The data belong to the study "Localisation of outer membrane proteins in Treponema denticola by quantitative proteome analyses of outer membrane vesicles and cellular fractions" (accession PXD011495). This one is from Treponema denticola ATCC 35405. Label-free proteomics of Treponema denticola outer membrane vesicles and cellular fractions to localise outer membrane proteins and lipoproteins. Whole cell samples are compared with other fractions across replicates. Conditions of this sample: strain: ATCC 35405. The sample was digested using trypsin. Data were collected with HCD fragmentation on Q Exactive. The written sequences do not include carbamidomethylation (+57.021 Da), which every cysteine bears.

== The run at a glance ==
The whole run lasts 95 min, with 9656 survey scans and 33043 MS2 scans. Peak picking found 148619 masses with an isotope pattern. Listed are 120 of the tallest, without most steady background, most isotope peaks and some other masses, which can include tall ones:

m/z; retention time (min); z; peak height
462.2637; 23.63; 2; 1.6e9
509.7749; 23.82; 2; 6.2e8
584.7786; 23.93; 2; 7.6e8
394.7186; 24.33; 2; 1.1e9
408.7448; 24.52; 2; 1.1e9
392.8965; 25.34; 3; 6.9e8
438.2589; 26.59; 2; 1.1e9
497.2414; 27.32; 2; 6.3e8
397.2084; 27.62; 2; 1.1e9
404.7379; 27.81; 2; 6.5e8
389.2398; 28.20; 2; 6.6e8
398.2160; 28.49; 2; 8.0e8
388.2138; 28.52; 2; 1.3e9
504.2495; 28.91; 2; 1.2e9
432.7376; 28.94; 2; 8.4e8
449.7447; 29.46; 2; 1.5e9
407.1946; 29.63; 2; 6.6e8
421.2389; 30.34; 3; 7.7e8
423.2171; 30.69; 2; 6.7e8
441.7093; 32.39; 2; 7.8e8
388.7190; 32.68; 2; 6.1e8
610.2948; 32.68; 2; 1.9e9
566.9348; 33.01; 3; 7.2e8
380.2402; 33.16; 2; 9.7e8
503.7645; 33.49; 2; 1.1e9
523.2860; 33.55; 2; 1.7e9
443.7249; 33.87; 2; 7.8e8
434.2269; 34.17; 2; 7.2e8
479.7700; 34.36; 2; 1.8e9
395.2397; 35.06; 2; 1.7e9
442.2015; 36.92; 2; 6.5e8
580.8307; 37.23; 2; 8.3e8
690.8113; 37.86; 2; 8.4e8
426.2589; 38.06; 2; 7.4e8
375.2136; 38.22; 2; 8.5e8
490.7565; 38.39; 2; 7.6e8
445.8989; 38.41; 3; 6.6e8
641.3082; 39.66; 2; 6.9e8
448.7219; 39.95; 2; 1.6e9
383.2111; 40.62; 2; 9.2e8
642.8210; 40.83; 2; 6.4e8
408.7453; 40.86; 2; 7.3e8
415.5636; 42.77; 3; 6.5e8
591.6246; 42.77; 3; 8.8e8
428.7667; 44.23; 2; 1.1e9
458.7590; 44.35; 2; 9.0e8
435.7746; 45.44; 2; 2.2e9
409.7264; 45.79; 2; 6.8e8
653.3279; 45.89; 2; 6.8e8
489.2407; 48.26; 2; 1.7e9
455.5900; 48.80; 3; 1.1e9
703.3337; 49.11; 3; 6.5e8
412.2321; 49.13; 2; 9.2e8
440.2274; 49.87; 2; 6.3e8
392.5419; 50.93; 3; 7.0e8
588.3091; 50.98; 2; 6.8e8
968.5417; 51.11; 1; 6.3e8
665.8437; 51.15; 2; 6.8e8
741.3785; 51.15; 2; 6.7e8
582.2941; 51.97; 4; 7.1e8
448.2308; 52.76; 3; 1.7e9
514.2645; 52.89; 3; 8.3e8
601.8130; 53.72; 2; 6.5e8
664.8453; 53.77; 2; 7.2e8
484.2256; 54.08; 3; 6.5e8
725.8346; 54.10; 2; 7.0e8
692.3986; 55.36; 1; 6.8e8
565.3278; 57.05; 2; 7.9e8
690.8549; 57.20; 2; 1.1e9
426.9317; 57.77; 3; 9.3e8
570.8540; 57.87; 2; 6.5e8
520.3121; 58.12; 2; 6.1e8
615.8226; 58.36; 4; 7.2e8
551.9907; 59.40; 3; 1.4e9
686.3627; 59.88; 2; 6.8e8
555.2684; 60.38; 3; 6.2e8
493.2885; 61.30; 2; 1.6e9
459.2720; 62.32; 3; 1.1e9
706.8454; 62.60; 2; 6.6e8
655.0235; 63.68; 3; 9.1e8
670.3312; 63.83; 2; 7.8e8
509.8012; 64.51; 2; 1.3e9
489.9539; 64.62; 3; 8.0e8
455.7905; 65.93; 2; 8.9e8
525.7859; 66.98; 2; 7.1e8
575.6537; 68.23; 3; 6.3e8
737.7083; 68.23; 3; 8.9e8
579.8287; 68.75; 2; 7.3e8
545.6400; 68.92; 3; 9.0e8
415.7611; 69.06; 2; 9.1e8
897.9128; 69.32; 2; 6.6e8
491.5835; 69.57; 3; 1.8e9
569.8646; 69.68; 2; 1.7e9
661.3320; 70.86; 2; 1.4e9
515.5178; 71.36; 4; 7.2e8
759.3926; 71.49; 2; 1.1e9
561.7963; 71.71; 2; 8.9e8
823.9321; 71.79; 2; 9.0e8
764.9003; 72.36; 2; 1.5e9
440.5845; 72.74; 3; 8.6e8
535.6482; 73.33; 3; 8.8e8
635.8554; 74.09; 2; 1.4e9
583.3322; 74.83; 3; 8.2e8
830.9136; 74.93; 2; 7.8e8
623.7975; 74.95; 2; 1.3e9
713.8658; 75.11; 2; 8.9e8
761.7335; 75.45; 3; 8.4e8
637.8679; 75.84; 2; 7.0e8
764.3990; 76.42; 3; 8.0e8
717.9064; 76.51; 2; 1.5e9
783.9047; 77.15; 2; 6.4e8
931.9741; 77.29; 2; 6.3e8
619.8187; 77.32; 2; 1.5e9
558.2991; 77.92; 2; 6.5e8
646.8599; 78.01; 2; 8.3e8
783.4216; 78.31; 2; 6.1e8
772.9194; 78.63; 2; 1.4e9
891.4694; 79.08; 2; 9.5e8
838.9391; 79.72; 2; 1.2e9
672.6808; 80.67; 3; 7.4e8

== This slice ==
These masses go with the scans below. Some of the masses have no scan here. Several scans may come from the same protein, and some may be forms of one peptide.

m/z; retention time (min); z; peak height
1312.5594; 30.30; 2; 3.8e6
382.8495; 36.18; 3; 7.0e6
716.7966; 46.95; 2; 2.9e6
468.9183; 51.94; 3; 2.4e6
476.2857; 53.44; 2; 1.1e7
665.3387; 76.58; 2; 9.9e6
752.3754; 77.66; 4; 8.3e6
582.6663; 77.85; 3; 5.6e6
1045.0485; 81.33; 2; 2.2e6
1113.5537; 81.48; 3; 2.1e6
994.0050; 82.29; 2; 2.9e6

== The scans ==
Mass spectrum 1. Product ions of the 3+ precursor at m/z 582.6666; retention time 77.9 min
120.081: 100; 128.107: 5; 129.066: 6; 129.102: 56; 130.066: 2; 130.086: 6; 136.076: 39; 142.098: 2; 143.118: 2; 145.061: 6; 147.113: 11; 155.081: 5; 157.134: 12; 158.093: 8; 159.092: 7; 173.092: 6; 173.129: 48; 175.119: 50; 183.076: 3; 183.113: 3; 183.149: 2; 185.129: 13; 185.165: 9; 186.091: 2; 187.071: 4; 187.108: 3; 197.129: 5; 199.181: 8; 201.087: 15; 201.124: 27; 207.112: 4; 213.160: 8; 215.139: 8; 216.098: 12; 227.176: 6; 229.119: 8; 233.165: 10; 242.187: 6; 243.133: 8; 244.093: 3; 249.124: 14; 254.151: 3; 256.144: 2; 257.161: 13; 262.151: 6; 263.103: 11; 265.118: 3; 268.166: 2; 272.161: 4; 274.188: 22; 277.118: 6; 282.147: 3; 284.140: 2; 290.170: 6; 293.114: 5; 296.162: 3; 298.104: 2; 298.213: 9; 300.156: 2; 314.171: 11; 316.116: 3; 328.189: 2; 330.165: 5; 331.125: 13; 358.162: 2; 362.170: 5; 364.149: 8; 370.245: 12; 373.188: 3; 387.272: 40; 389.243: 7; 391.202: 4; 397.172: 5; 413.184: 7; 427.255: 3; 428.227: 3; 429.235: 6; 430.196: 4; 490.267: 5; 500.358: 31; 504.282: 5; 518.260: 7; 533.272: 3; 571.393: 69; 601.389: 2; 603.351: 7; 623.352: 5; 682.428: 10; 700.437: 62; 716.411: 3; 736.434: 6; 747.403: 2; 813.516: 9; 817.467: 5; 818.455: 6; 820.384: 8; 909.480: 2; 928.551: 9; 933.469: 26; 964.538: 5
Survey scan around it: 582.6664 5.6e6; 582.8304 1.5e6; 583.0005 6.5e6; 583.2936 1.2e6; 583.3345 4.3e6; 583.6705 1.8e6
Fragment matches: 175.119 y1+ +R, 274.188 y2+ +V, 387.272 y3+ +L, 500.358 y4+ +I, 571.393 y5+ +A, 700.437 y6+ +E, 813.516 y7+ +I, 928.551 y8+ +D, 242.187 b2+ +IK, 504.282 b4+ +FD, 603.351 b5+ +V, 747.403 b7+ +SG, 933.469 b9+ +AD, 158.093 y1-NH3+, 257.161 y2-NH3+, 370.245 y3-NH3+, 682.428 y6-H2O+, 129.066 internal-GA, 145.061 internal-SG, 157.134 internal-AI-CO, 173.092 internal-EA-CO, 183.076 internal-EA-H2O, 185.129 internal-AI, 185.165 internal-LV-CO, 187.071 internal-AD, 187.108 internal-VS, 199.181 internal-IL-CO, 201.087 internal-EA, 201.124 internal-DI-CO, 213.160 internal-LV, 215.139 internal-IE-CO, 216.098 internal-SGA, 227.176 internal-IL, 229.119 internal-DI, 243.133 internal-IE, 244.093 internal-GAD, 263.103 internal-FD, 296.162 internal-IEA-H2O, 298.213 internal-AIL, 300.156 internal-ADI, 314.171 internal-IEA, 331.125 internal-SGAD, 358.162 internal-DIE, 362.170 internal-FDV, 391.202 internal-KFD, 427.255 internal-IEAI, 490.267 internal-KFDV, 120.081 imm. F
Proposed sequence: IKFDVSGADIEAILVR, 0.99
Source protein: Uncharacterized AAA domain-containing protein ycf46 (TDE_1329, Q73N27)

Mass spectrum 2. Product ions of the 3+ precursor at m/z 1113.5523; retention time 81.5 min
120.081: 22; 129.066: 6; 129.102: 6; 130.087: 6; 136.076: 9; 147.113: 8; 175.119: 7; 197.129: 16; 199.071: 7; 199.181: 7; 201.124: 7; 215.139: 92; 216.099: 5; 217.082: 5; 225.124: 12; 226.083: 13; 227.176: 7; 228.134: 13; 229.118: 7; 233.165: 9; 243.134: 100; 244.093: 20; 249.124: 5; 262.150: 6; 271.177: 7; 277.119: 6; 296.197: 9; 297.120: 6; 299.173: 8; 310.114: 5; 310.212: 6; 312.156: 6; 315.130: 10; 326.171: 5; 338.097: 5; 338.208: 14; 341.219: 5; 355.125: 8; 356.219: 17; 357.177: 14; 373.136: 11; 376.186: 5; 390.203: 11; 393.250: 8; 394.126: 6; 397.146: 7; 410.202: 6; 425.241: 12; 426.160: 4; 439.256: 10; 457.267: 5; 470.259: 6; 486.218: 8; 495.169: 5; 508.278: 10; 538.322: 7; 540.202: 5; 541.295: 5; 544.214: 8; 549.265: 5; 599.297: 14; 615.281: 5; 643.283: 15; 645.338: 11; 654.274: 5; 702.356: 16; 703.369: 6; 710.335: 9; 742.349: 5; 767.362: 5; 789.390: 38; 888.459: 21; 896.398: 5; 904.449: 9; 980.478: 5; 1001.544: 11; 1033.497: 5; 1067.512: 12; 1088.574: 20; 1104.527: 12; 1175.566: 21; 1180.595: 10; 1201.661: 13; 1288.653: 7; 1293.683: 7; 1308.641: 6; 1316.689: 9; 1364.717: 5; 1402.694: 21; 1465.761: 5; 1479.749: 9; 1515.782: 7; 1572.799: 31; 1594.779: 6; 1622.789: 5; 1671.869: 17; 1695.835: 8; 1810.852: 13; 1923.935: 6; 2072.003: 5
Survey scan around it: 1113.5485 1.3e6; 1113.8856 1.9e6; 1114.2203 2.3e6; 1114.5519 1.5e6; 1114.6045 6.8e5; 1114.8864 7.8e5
Fragment matches: 147.113 y1+ +K, 393.250 y3+ +FV, 197.129 y3++, 508.278 y4+ +D, 645.338 y5+ +H, 702.356 y6+ +G, 789.390 y7+ +S, 888.459 y8+ +V, 1001.544 y9+ +L, 1088.574 y10+ +S, 1201.661 y11+ +L, 1316.689 y12+ +D, 1479.749 y13+ +Y, 1594.779 y14+ +D, 1695.835 y15+ +T, 1810.852 y16+ +D, 1923.935 y17+ +I, 243.134 b2+ +EI, 356.219 b3+ +I, 129.102 y1-H2O+, 130.087 y1-NH3+, 225.124 b2-H2O+, 338.208 b3-H2O+, 710.335 b6-H2O+, 896.398 b9-NH3+, 215.139 a2+, 129.066 internal-AG, 199.071 internal-DT-H2O, 199.181 internal-II-CO, 201.124 internal-LS, 216.099 internal-EN-CO, 217.082 internal-DT, 226.083 internal-EN-H2O, 227.176 internal-II, 228.134 internal-GGL, 229.118 internal-ID, 244.093 internal-EN, 249.124 internal-EF-CO, 277.119 internal-EF, 297.120 internal-NEA-H2O, 299.173 internal-AGGL, 310.114 internal-GHD, 315.130 internal-NEA, 341.219 internal-GGLL, 355.125 internal-ENE-H2O, 357.177 internal-IEN, 373.136 internal-ENE, 376.186 internal-FID, 390.203 internal-LEF, 394.126 internal-DYD, 397.146 internal-SGHD, 470.259 internal-IIEN, 486.218 internal-IENE, 495.169 internal-DTDY, 120.081 imm. F, 136.076 imm. Y
Proposed sequence: EIIENEAGGLLEFIDTDYDLSLVSGHDFVK, 0.99
Source protein: Uncharacterized AAA domain-containing protein ycf46 (TDE_1329, Q73N27)

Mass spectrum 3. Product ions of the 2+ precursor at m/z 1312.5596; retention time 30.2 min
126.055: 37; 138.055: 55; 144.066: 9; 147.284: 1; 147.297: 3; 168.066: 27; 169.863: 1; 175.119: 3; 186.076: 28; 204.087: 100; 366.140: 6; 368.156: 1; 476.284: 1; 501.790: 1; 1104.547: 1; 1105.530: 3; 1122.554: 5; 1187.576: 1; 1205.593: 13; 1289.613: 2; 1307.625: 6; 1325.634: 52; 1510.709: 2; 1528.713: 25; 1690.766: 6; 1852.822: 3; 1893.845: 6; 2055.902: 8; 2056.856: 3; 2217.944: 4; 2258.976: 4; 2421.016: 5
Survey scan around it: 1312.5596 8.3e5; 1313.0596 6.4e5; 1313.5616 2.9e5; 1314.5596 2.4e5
Fragment matches: no ion series assigned
Proposed sequence: unknown

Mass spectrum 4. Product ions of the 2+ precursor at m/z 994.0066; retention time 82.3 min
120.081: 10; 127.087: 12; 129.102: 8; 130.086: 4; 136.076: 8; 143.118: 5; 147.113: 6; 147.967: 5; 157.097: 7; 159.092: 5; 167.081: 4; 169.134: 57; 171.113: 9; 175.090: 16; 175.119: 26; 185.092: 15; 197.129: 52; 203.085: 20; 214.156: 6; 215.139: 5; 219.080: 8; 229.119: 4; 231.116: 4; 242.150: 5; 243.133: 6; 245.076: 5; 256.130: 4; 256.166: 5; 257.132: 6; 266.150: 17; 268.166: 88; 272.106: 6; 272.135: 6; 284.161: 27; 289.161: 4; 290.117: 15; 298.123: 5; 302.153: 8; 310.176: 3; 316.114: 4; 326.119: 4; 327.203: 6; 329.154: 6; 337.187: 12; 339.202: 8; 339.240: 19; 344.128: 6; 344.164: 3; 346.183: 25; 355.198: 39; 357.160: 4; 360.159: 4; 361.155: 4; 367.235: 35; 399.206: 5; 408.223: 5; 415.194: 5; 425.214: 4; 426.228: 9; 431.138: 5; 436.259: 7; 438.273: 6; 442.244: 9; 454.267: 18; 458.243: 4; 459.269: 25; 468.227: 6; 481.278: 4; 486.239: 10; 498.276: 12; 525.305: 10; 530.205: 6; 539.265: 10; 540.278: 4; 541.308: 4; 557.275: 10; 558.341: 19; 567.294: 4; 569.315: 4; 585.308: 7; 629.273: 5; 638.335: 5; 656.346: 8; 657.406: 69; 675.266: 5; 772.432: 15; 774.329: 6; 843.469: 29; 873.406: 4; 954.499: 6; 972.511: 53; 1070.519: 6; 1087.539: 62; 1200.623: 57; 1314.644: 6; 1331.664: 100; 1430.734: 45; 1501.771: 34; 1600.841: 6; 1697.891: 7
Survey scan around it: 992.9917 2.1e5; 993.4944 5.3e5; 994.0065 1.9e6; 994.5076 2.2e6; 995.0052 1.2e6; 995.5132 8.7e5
Fragment matches: 175.119 y1+ +R, 289.161 y2+ +N, 346.183 y3+ +G, 459.269 y4+ +L, 558.341 y5+ +V, 657.406 y6+ +V, 772.432 y7+ +D, 843.469 y8+ +A, 972.511 y9+ +E, 1087.539 y10+ +D, 1200.623 y11+ +I, 1331.664 y12+ +M, 1430.734 y13+ +V, 1501.771 y14+ +A, 1600.841 y15+ +V, 1697.891 y16+ +P, 203.085 b2+ +AM, 290.117 b3+ +S, 486.239 b5+ +PV, 557.275 b6+ +A, 656.346 b7+ +V, 272.135 y2-NH3+, 329.154 y3-NH3+, 442.244 y4-NH3+, 541.308 y5-NH3+, 954.499 y9-H2O+, 1070.519 y10-NH3+, 1314.644 y12-NH3+, 272.106 b3-H2O+, 468.227 b5-H2O+, 539.265 b6-H2O+, 638.335 b7-H2O+, 175.090 a2+, 458.243 a5+, 143.118 internal-VA-CO, 157.097 internal-SP-CO, 167.081 internal-SP-H2O, 169.134 internal-PV-CO, 171.113 internal-VA, 185.092 internal-SP, 197.129 internal-PV, 219.080 internal-MS, 229.119 internal-ID, 231.116 internal-VM, 245.076 internal-DE, 266.150 internal-SPV-H2O, 268.166 internal-PVA, 284.161 internal-SPV, 302.153 internal-AVM, 316.114 internal-DEA, 355.198 internal-SPVA, 360.159 internal-MID, 367.235 internal-PVAV, 431.138 internal-DEAD, 498.276 internal-PVAVM
Proposed sequence: AMSPVAVMIDEADVVLGNR, 0.99
Source protein: Uncharacterized AAA domain-containing protein ycf46 (TDE_1329, Q73N27)

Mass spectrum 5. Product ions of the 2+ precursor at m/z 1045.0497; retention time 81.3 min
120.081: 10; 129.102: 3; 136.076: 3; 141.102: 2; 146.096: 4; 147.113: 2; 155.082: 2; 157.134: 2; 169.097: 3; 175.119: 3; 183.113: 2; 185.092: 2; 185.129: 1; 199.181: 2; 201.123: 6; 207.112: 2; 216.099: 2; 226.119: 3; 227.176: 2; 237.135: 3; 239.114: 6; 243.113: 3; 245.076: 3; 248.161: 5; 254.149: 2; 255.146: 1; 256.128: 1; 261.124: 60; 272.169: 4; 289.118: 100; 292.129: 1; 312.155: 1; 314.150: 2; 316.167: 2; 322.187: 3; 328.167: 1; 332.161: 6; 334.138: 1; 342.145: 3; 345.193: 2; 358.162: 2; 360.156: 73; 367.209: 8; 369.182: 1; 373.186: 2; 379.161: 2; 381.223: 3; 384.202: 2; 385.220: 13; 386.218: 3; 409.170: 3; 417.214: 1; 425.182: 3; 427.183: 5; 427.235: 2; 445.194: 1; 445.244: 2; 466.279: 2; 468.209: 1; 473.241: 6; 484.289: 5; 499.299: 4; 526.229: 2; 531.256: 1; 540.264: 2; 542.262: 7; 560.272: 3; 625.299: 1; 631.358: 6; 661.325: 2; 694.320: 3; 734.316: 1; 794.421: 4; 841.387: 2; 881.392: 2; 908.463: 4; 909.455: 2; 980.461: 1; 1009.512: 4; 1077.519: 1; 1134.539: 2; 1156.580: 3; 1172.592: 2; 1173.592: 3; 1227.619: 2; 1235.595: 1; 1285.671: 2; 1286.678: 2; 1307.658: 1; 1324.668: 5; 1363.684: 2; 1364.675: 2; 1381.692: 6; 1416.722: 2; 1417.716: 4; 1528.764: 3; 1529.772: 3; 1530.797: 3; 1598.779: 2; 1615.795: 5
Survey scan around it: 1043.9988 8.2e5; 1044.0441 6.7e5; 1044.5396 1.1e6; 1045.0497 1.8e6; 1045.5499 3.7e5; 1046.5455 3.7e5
Fragment matches: 175.119 y1+ +R, 272.169 y2+ +P, 386.218 y3+ +N, 499.299 y4+ +L, 1172.592 y10+, 1285.671 y11+ +L, 1416.722 y12+ +M, 1529.772 y13+ +I, 245.076 b2+ +ED, 358.162 b3+ +I, 445.194 b4+ +S, 255.146 y2-NH3+, 369.182 y3-NH3+, 427.183 b4-H2O+, 540.264 b5-H2O+, 1173.592 y10+ M+1, 1286.678 y11+ M+1, 1417.716 y12+ M+1
Proposed sequence: EDISIIMLTENLTDLNPR selected as M+2, 0.80
Source protein: Uncharacterized AAA domain-containing protein ycf46 (TDE_1329, Q73N27), if the peptide is right

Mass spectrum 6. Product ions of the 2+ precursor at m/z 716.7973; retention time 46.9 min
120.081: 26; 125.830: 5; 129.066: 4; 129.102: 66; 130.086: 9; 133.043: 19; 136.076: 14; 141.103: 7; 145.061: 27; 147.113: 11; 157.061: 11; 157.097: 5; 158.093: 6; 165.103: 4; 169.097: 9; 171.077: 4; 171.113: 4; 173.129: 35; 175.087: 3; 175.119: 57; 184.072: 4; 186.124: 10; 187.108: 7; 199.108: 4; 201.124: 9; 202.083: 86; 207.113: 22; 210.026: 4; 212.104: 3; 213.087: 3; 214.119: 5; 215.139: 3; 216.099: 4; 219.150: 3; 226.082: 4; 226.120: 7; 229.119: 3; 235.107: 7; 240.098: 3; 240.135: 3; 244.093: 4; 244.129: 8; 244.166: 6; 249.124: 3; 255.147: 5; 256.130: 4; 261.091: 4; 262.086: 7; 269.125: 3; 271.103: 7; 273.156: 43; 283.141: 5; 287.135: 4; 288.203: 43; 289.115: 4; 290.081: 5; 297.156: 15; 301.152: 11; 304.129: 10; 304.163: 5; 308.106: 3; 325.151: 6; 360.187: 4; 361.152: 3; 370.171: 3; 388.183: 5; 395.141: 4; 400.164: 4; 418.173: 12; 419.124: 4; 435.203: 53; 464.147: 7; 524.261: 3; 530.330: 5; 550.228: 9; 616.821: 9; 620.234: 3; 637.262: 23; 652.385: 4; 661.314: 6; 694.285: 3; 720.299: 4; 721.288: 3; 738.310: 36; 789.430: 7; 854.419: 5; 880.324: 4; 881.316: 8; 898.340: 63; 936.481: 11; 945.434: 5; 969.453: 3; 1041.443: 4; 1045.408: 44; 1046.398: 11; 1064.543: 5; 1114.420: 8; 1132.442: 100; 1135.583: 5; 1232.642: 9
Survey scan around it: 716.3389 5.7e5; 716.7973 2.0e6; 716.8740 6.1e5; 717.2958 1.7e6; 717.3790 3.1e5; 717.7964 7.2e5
Fragment matches: 175.119 y1+ +R, 304.163 y2+ +E, 435.203 y3+ +M, 550.228 y4+ +D, 637.262 y5+ +S, 738.310 y6+ +T, 898.340 y7+ +C, 1045.408 y8+ +F, 1132.442 y9+ +S, 145.061 b2+ +SG, 202.083 b3+ +G, 301.152 b4+ +V, 388.183 b5+ +S, 158.093 y1-NH3+, 287.135 y2-NH3+, 418.173 y3-NH3+, 620.234 y5-NH3+, 720.299 y6-H2O+, 721.288 y6-NH3+, 880.324 y7-H2O+, 881.316 y7-NH3+, 184.072 b3-H2O+, 283.141 b4-H2O+, 370.171 b5-H2O+, 273.156 a4+, 360.187 a5+, 129.102 internal-GV-CO, 157.097 internal-GV, 169.097 internal-VS-H2O, 187.108 internal-VS, 207.113 internal-SF-CO, 214.119 internal-GGV, 226.120 internal-GVS-H2O, 235.107 internal-SF, 244.129 internal-GVS, 261.091 internal-ME, 262.086 internal-CT, 308.106 internal-FC, 395.141 internal-SFC, 464.147 internal-CTSD, 120.081 imm. F, 133.043 imm. C(cam)
Proposed sequence: SGGVSFCTSDMER, 0.99
Source protein: Uncharacterized AAA domain-containing protein ycf46 (TDE_1329, Q73N27)
Probably co-isolated: SLPAQFKEEDIR, 2+, precursor 716.88. Ions: 201.124 b2+, 288.203 y2+, 661.314 y5+, 936.481 y7+, 1064.543 y8+, 1135.583 y9+

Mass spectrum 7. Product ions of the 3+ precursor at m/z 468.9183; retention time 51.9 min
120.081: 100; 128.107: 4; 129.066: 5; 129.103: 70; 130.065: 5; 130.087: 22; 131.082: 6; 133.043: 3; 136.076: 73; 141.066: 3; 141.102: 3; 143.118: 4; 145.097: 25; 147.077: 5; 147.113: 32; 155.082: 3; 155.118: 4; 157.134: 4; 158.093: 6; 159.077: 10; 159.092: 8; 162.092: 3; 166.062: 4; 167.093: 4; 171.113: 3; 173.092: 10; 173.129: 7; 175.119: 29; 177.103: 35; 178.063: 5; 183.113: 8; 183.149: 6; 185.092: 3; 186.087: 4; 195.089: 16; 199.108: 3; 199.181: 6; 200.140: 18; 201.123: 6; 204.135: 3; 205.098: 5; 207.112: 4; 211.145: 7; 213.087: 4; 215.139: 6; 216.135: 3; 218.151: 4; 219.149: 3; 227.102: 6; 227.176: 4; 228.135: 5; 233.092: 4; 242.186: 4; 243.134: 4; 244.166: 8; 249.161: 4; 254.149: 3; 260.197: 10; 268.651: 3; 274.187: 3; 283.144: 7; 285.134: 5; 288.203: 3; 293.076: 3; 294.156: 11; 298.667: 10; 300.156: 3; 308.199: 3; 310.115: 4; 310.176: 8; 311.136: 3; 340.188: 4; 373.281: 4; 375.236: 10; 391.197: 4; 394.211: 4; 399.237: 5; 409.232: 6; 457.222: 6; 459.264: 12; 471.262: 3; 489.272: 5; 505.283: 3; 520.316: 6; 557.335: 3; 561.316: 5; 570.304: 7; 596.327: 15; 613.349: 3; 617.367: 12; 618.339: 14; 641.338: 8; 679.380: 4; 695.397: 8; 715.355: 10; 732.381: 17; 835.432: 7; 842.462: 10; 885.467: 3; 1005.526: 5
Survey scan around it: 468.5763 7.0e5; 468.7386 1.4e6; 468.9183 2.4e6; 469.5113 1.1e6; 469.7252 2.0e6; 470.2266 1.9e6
Fragment matches: 175.119 y1+ +R, 288.203 y2+ +I, 459.264 y4+ +GN, 596.327 y5+ +H, 298.667 y5++, 695.397 y6+ +V, 842.462 y7+ +F, 1005.526 y8+ +Y, 173.092 b2+ +TA, 158.093 y1-NH3+, 155.082 b2-H2O+, 145.097 a2+, 294.156 internal-VHG, 391.197 internal-NLY, 120.081 imm. F, 136.076 imm. Y
Proposed sequence: TANLYFVHGNIR, 0.98
Source protein: Uncharacterized AAA domain-containing protein ycf46 (TDE_1329, Q73N27)

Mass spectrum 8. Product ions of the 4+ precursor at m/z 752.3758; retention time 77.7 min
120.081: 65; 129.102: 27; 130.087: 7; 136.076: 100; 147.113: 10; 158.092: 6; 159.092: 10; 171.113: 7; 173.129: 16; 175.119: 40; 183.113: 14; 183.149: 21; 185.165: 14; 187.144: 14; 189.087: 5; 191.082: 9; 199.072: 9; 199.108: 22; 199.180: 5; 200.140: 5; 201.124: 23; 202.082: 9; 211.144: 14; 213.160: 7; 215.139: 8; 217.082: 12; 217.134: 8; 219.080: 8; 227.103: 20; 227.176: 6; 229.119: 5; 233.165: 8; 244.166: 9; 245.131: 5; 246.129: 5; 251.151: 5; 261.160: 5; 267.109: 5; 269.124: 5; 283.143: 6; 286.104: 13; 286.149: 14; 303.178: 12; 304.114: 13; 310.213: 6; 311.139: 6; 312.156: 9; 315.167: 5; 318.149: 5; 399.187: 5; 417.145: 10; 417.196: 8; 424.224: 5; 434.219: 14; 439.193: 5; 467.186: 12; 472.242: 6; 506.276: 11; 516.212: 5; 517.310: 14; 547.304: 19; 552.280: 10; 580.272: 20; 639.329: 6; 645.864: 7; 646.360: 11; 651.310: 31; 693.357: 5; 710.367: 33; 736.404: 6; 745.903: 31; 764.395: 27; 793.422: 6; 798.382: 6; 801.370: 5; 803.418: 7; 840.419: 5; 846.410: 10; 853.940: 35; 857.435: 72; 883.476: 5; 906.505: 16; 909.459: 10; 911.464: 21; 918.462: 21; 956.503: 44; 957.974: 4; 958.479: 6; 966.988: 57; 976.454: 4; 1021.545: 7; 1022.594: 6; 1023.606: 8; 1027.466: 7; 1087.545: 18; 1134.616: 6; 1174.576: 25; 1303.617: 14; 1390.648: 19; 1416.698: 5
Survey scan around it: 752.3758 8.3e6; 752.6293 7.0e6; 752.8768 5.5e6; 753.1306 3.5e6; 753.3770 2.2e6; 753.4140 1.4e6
Fragment matches: 175.119 y1+ +R, 303.178 y2+ +Q, 517.310 y4+ +TL, 793.422 y6+ +FE, 906.505 y7+ +L, 1134.616 y9+ +LD, 645.864 y10++ +R, 745.903 y12++ +AE, 803.418 y13++ +D, 853.940 y14++ +T, 918.462 y15++ +E, 966.988 y16++ +P, 467.186 b4+, 580.272 b5+ +L, 651.310 b6+ +A, 764.395 b7+ +L, 911.464 b8+ +F, 1416.698 b24++, 158.092 y1-NH3+, 286.149 y2-NH3+, 315.167 y5-NH3++, 909.459 y15-H2O++, 957.974 y16-H2O++, 958.479 y16-NH3++, 439.193 a4+, 552.280 a5+, 736.404 a7+, 187.144 internal-TL-CO, 189.087 internal-TD-CO, 199.072 internal-TD-H2O, 199.108 internal-PE-CO, 201.124 internal-LD-CO, 215.139 internal-TL, 217.082 internal-TD, 227.103 internal-PE, 229.119 internal-LD, 233.165 internal-LF-CO, 251.151 internal-HL, 261.160 internal-LF, 267.109 internal-EH, 283.143 internal-FY-CO, 311.139 internal-FY, 424.224 internal-LFY, 472.242 internal-ETLQ, 120.081 imm. F, 136.076 imm. Y
Proposed sequence: AEEHLALFYPETDAERLDLFETLQR, 0.99
Source protein: Uncharacterized AAA domain-containing protein ycf46 (TDE_1329, Q73N27)

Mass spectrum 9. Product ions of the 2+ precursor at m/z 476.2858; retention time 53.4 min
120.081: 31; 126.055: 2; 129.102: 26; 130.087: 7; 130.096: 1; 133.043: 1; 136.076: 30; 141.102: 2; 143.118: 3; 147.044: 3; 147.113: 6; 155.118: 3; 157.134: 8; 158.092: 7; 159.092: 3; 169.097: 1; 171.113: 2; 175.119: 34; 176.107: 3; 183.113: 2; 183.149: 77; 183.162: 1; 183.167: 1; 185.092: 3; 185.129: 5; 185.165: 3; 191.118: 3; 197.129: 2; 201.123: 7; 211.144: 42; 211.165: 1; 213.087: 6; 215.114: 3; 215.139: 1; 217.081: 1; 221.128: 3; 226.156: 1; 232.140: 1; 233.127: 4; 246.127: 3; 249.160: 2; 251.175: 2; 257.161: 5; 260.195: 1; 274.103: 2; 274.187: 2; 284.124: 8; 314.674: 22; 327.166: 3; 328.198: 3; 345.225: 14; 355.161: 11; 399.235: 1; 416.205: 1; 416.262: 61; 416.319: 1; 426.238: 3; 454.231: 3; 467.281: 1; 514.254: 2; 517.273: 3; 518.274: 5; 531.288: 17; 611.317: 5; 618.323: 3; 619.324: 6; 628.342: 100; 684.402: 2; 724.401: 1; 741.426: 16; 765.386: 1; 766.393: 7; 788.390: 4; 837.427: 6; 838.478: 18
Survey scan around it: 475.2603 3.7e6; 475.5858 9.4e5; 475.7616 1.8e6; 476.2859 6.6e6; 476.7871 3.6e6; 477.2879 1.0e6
Fragment matches: 175.119 y1+ +R, 274.187 y2+ +V, 345.225 y3+ +A, 416.262 y4+ +A, 531.288 y5+ +D, 628.342 y6+ +P, 314.674 y6++, 741.426 y7+ +L, 838.478 y8+ +P, 211.144 b2+ +IP, 158.092 y1-NH3+, 257.161 y2-NH3+, 328.198 y3-NH3+, 399.235 y4-NH3+, 611.317 y6-NH3+, 724.401 y7-NH3+, 183.149 a2+, 467.281 precursor-H2O++, 143.118 internal-AV-CO, 171.113 internal-AV, 185.092 internal-PD-CO, 213.087 internal-PD, 284.124 internal-PDA, 355.161 internal-PDAA, 454.231 internal-PDAAV
Proposed sequence: IPLPDAAVR, 0.99
Source protein: Uncharacterized AAA domain-containing protein ycf46 (TDE_1329, Q73N27)

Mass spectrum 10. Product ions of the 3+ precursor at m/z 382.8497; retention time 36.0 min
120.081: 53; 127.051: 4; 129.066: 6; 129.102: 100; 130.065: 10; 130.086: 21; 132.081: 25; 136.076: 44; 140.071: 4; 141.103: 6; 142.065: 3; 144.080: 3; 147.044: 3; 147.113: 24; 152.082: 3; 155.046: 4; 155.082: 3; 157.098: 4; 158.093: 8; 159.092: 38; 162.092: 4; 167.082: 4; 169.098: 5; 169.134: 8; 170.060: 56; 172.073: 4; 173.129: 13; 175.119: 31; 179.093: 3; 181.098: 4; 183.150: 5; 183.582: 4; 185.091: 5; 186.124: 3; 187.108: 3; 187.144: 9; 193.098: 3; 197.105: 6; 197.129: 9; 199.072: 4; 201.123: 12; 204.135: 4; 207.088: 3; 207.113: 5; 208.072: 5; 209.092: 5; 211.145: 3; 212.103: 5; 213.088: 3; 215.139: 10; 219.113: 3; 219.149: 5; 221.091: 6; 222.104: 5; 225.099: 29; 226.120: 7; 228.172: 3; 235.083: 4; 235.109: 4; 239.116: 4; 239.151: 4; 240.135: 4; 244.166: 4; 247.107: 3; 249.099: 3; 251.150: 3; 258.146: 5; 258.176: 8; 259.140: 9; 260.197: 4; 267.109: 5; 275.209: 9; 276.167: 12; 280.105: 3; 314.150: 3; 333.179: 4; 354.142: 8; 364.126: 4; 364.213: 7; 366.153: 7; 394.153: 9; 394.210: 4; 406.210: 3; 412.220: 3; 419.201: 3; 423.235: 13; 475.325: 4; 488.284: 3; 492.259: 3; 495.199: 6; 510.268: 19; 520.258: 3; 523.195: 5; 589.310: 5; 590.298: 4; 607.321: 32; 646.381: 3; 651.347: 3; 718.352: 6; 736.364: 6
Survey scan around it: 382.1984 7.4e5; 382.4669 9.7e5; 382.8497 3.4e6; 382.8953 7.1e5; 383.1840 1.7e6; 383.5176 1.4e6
Fragment matches: 175.119 y1+ +R, 276.167 y2+ +T, 423.235 y3+ +F, 510.268 y4+ +S, 607.321 y5+ +P, 736.364 y6+ +E, 158.093 y1-NH3+, 259.140 y2-NH3+, 406.210 y3-NH3+, 492.259 y4-H2O+, 589.310 y5-H2O+, 590.298 y5-NH3+, 718.352 y6-H2O+, 354.142 internal-SHE, 120.081 imm. F, 159.092 imm. W
Proposed sequence: WSHEPSFTR, 0.99
Source protein: Uncharacterized AAA domain-containing protein ycf46 (TDE_1329, Q73N27)

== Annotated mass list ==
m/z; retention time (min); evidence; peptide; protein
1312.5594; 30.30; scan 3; unknown; -
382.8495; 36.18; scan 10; WSHEPSFTR; Uncharacterized AAA domain-containing protein ycf46 (Q73N27)
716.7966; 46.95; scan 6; SGGVSFCTSDMER; Uncharacterized AAA domain-containing protein ycf46 (Q73N27)
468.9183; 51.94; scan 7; TANLYFVHGNIR; Uncharacterized AAA domain-containing protein ycf46 (Q73N27)
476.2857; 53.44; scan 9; IPLPDAAVR; Uncharacterized AAA domain-containing protein ycf46 (Q73N27)
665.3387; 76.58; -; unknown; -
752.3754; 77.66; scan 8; AEEHLALFYPETDAERLDLFETLQR; Uncharacterized AAA domain-containing protein ycf46 (Q73N27)
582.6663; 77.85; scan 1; IKFDVSGADIEAILVR; Uncharacterized AAA domain-containing protein ycf46 (Q73N27)
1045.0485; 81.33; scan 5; EDISIIMLTENLTDLNPR selected as M+2 (uncertain); Uncharacterized AAA domain-containing protein ycf46 (Q73N27), if the peptide is right
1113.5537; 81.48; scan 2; EIIENEAGGLLEFIDTDYDLSLVSGHDFVK; Uncharacterized AAA domain-containing protein ycf46 (Q73N27)
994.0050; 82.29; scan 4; AMSPVAVMIDEADVVLGNR; Uncharacterized AAA domain-containing protein ycf46 (Q73N27)

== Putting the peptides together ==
- Scans 1, 2, 4, 6, 7, 8, 9 and 10: 8 peptides of Uncharacterized AAA domain-containing protein ycf46 (TDE_1329, Q73N27). These scans cover residues 33-44, 84-96, 173-181, 211-219, 281-310, 384-402, 453-477 and 495-510 of its 587 residues. Scan 5 may belong here too.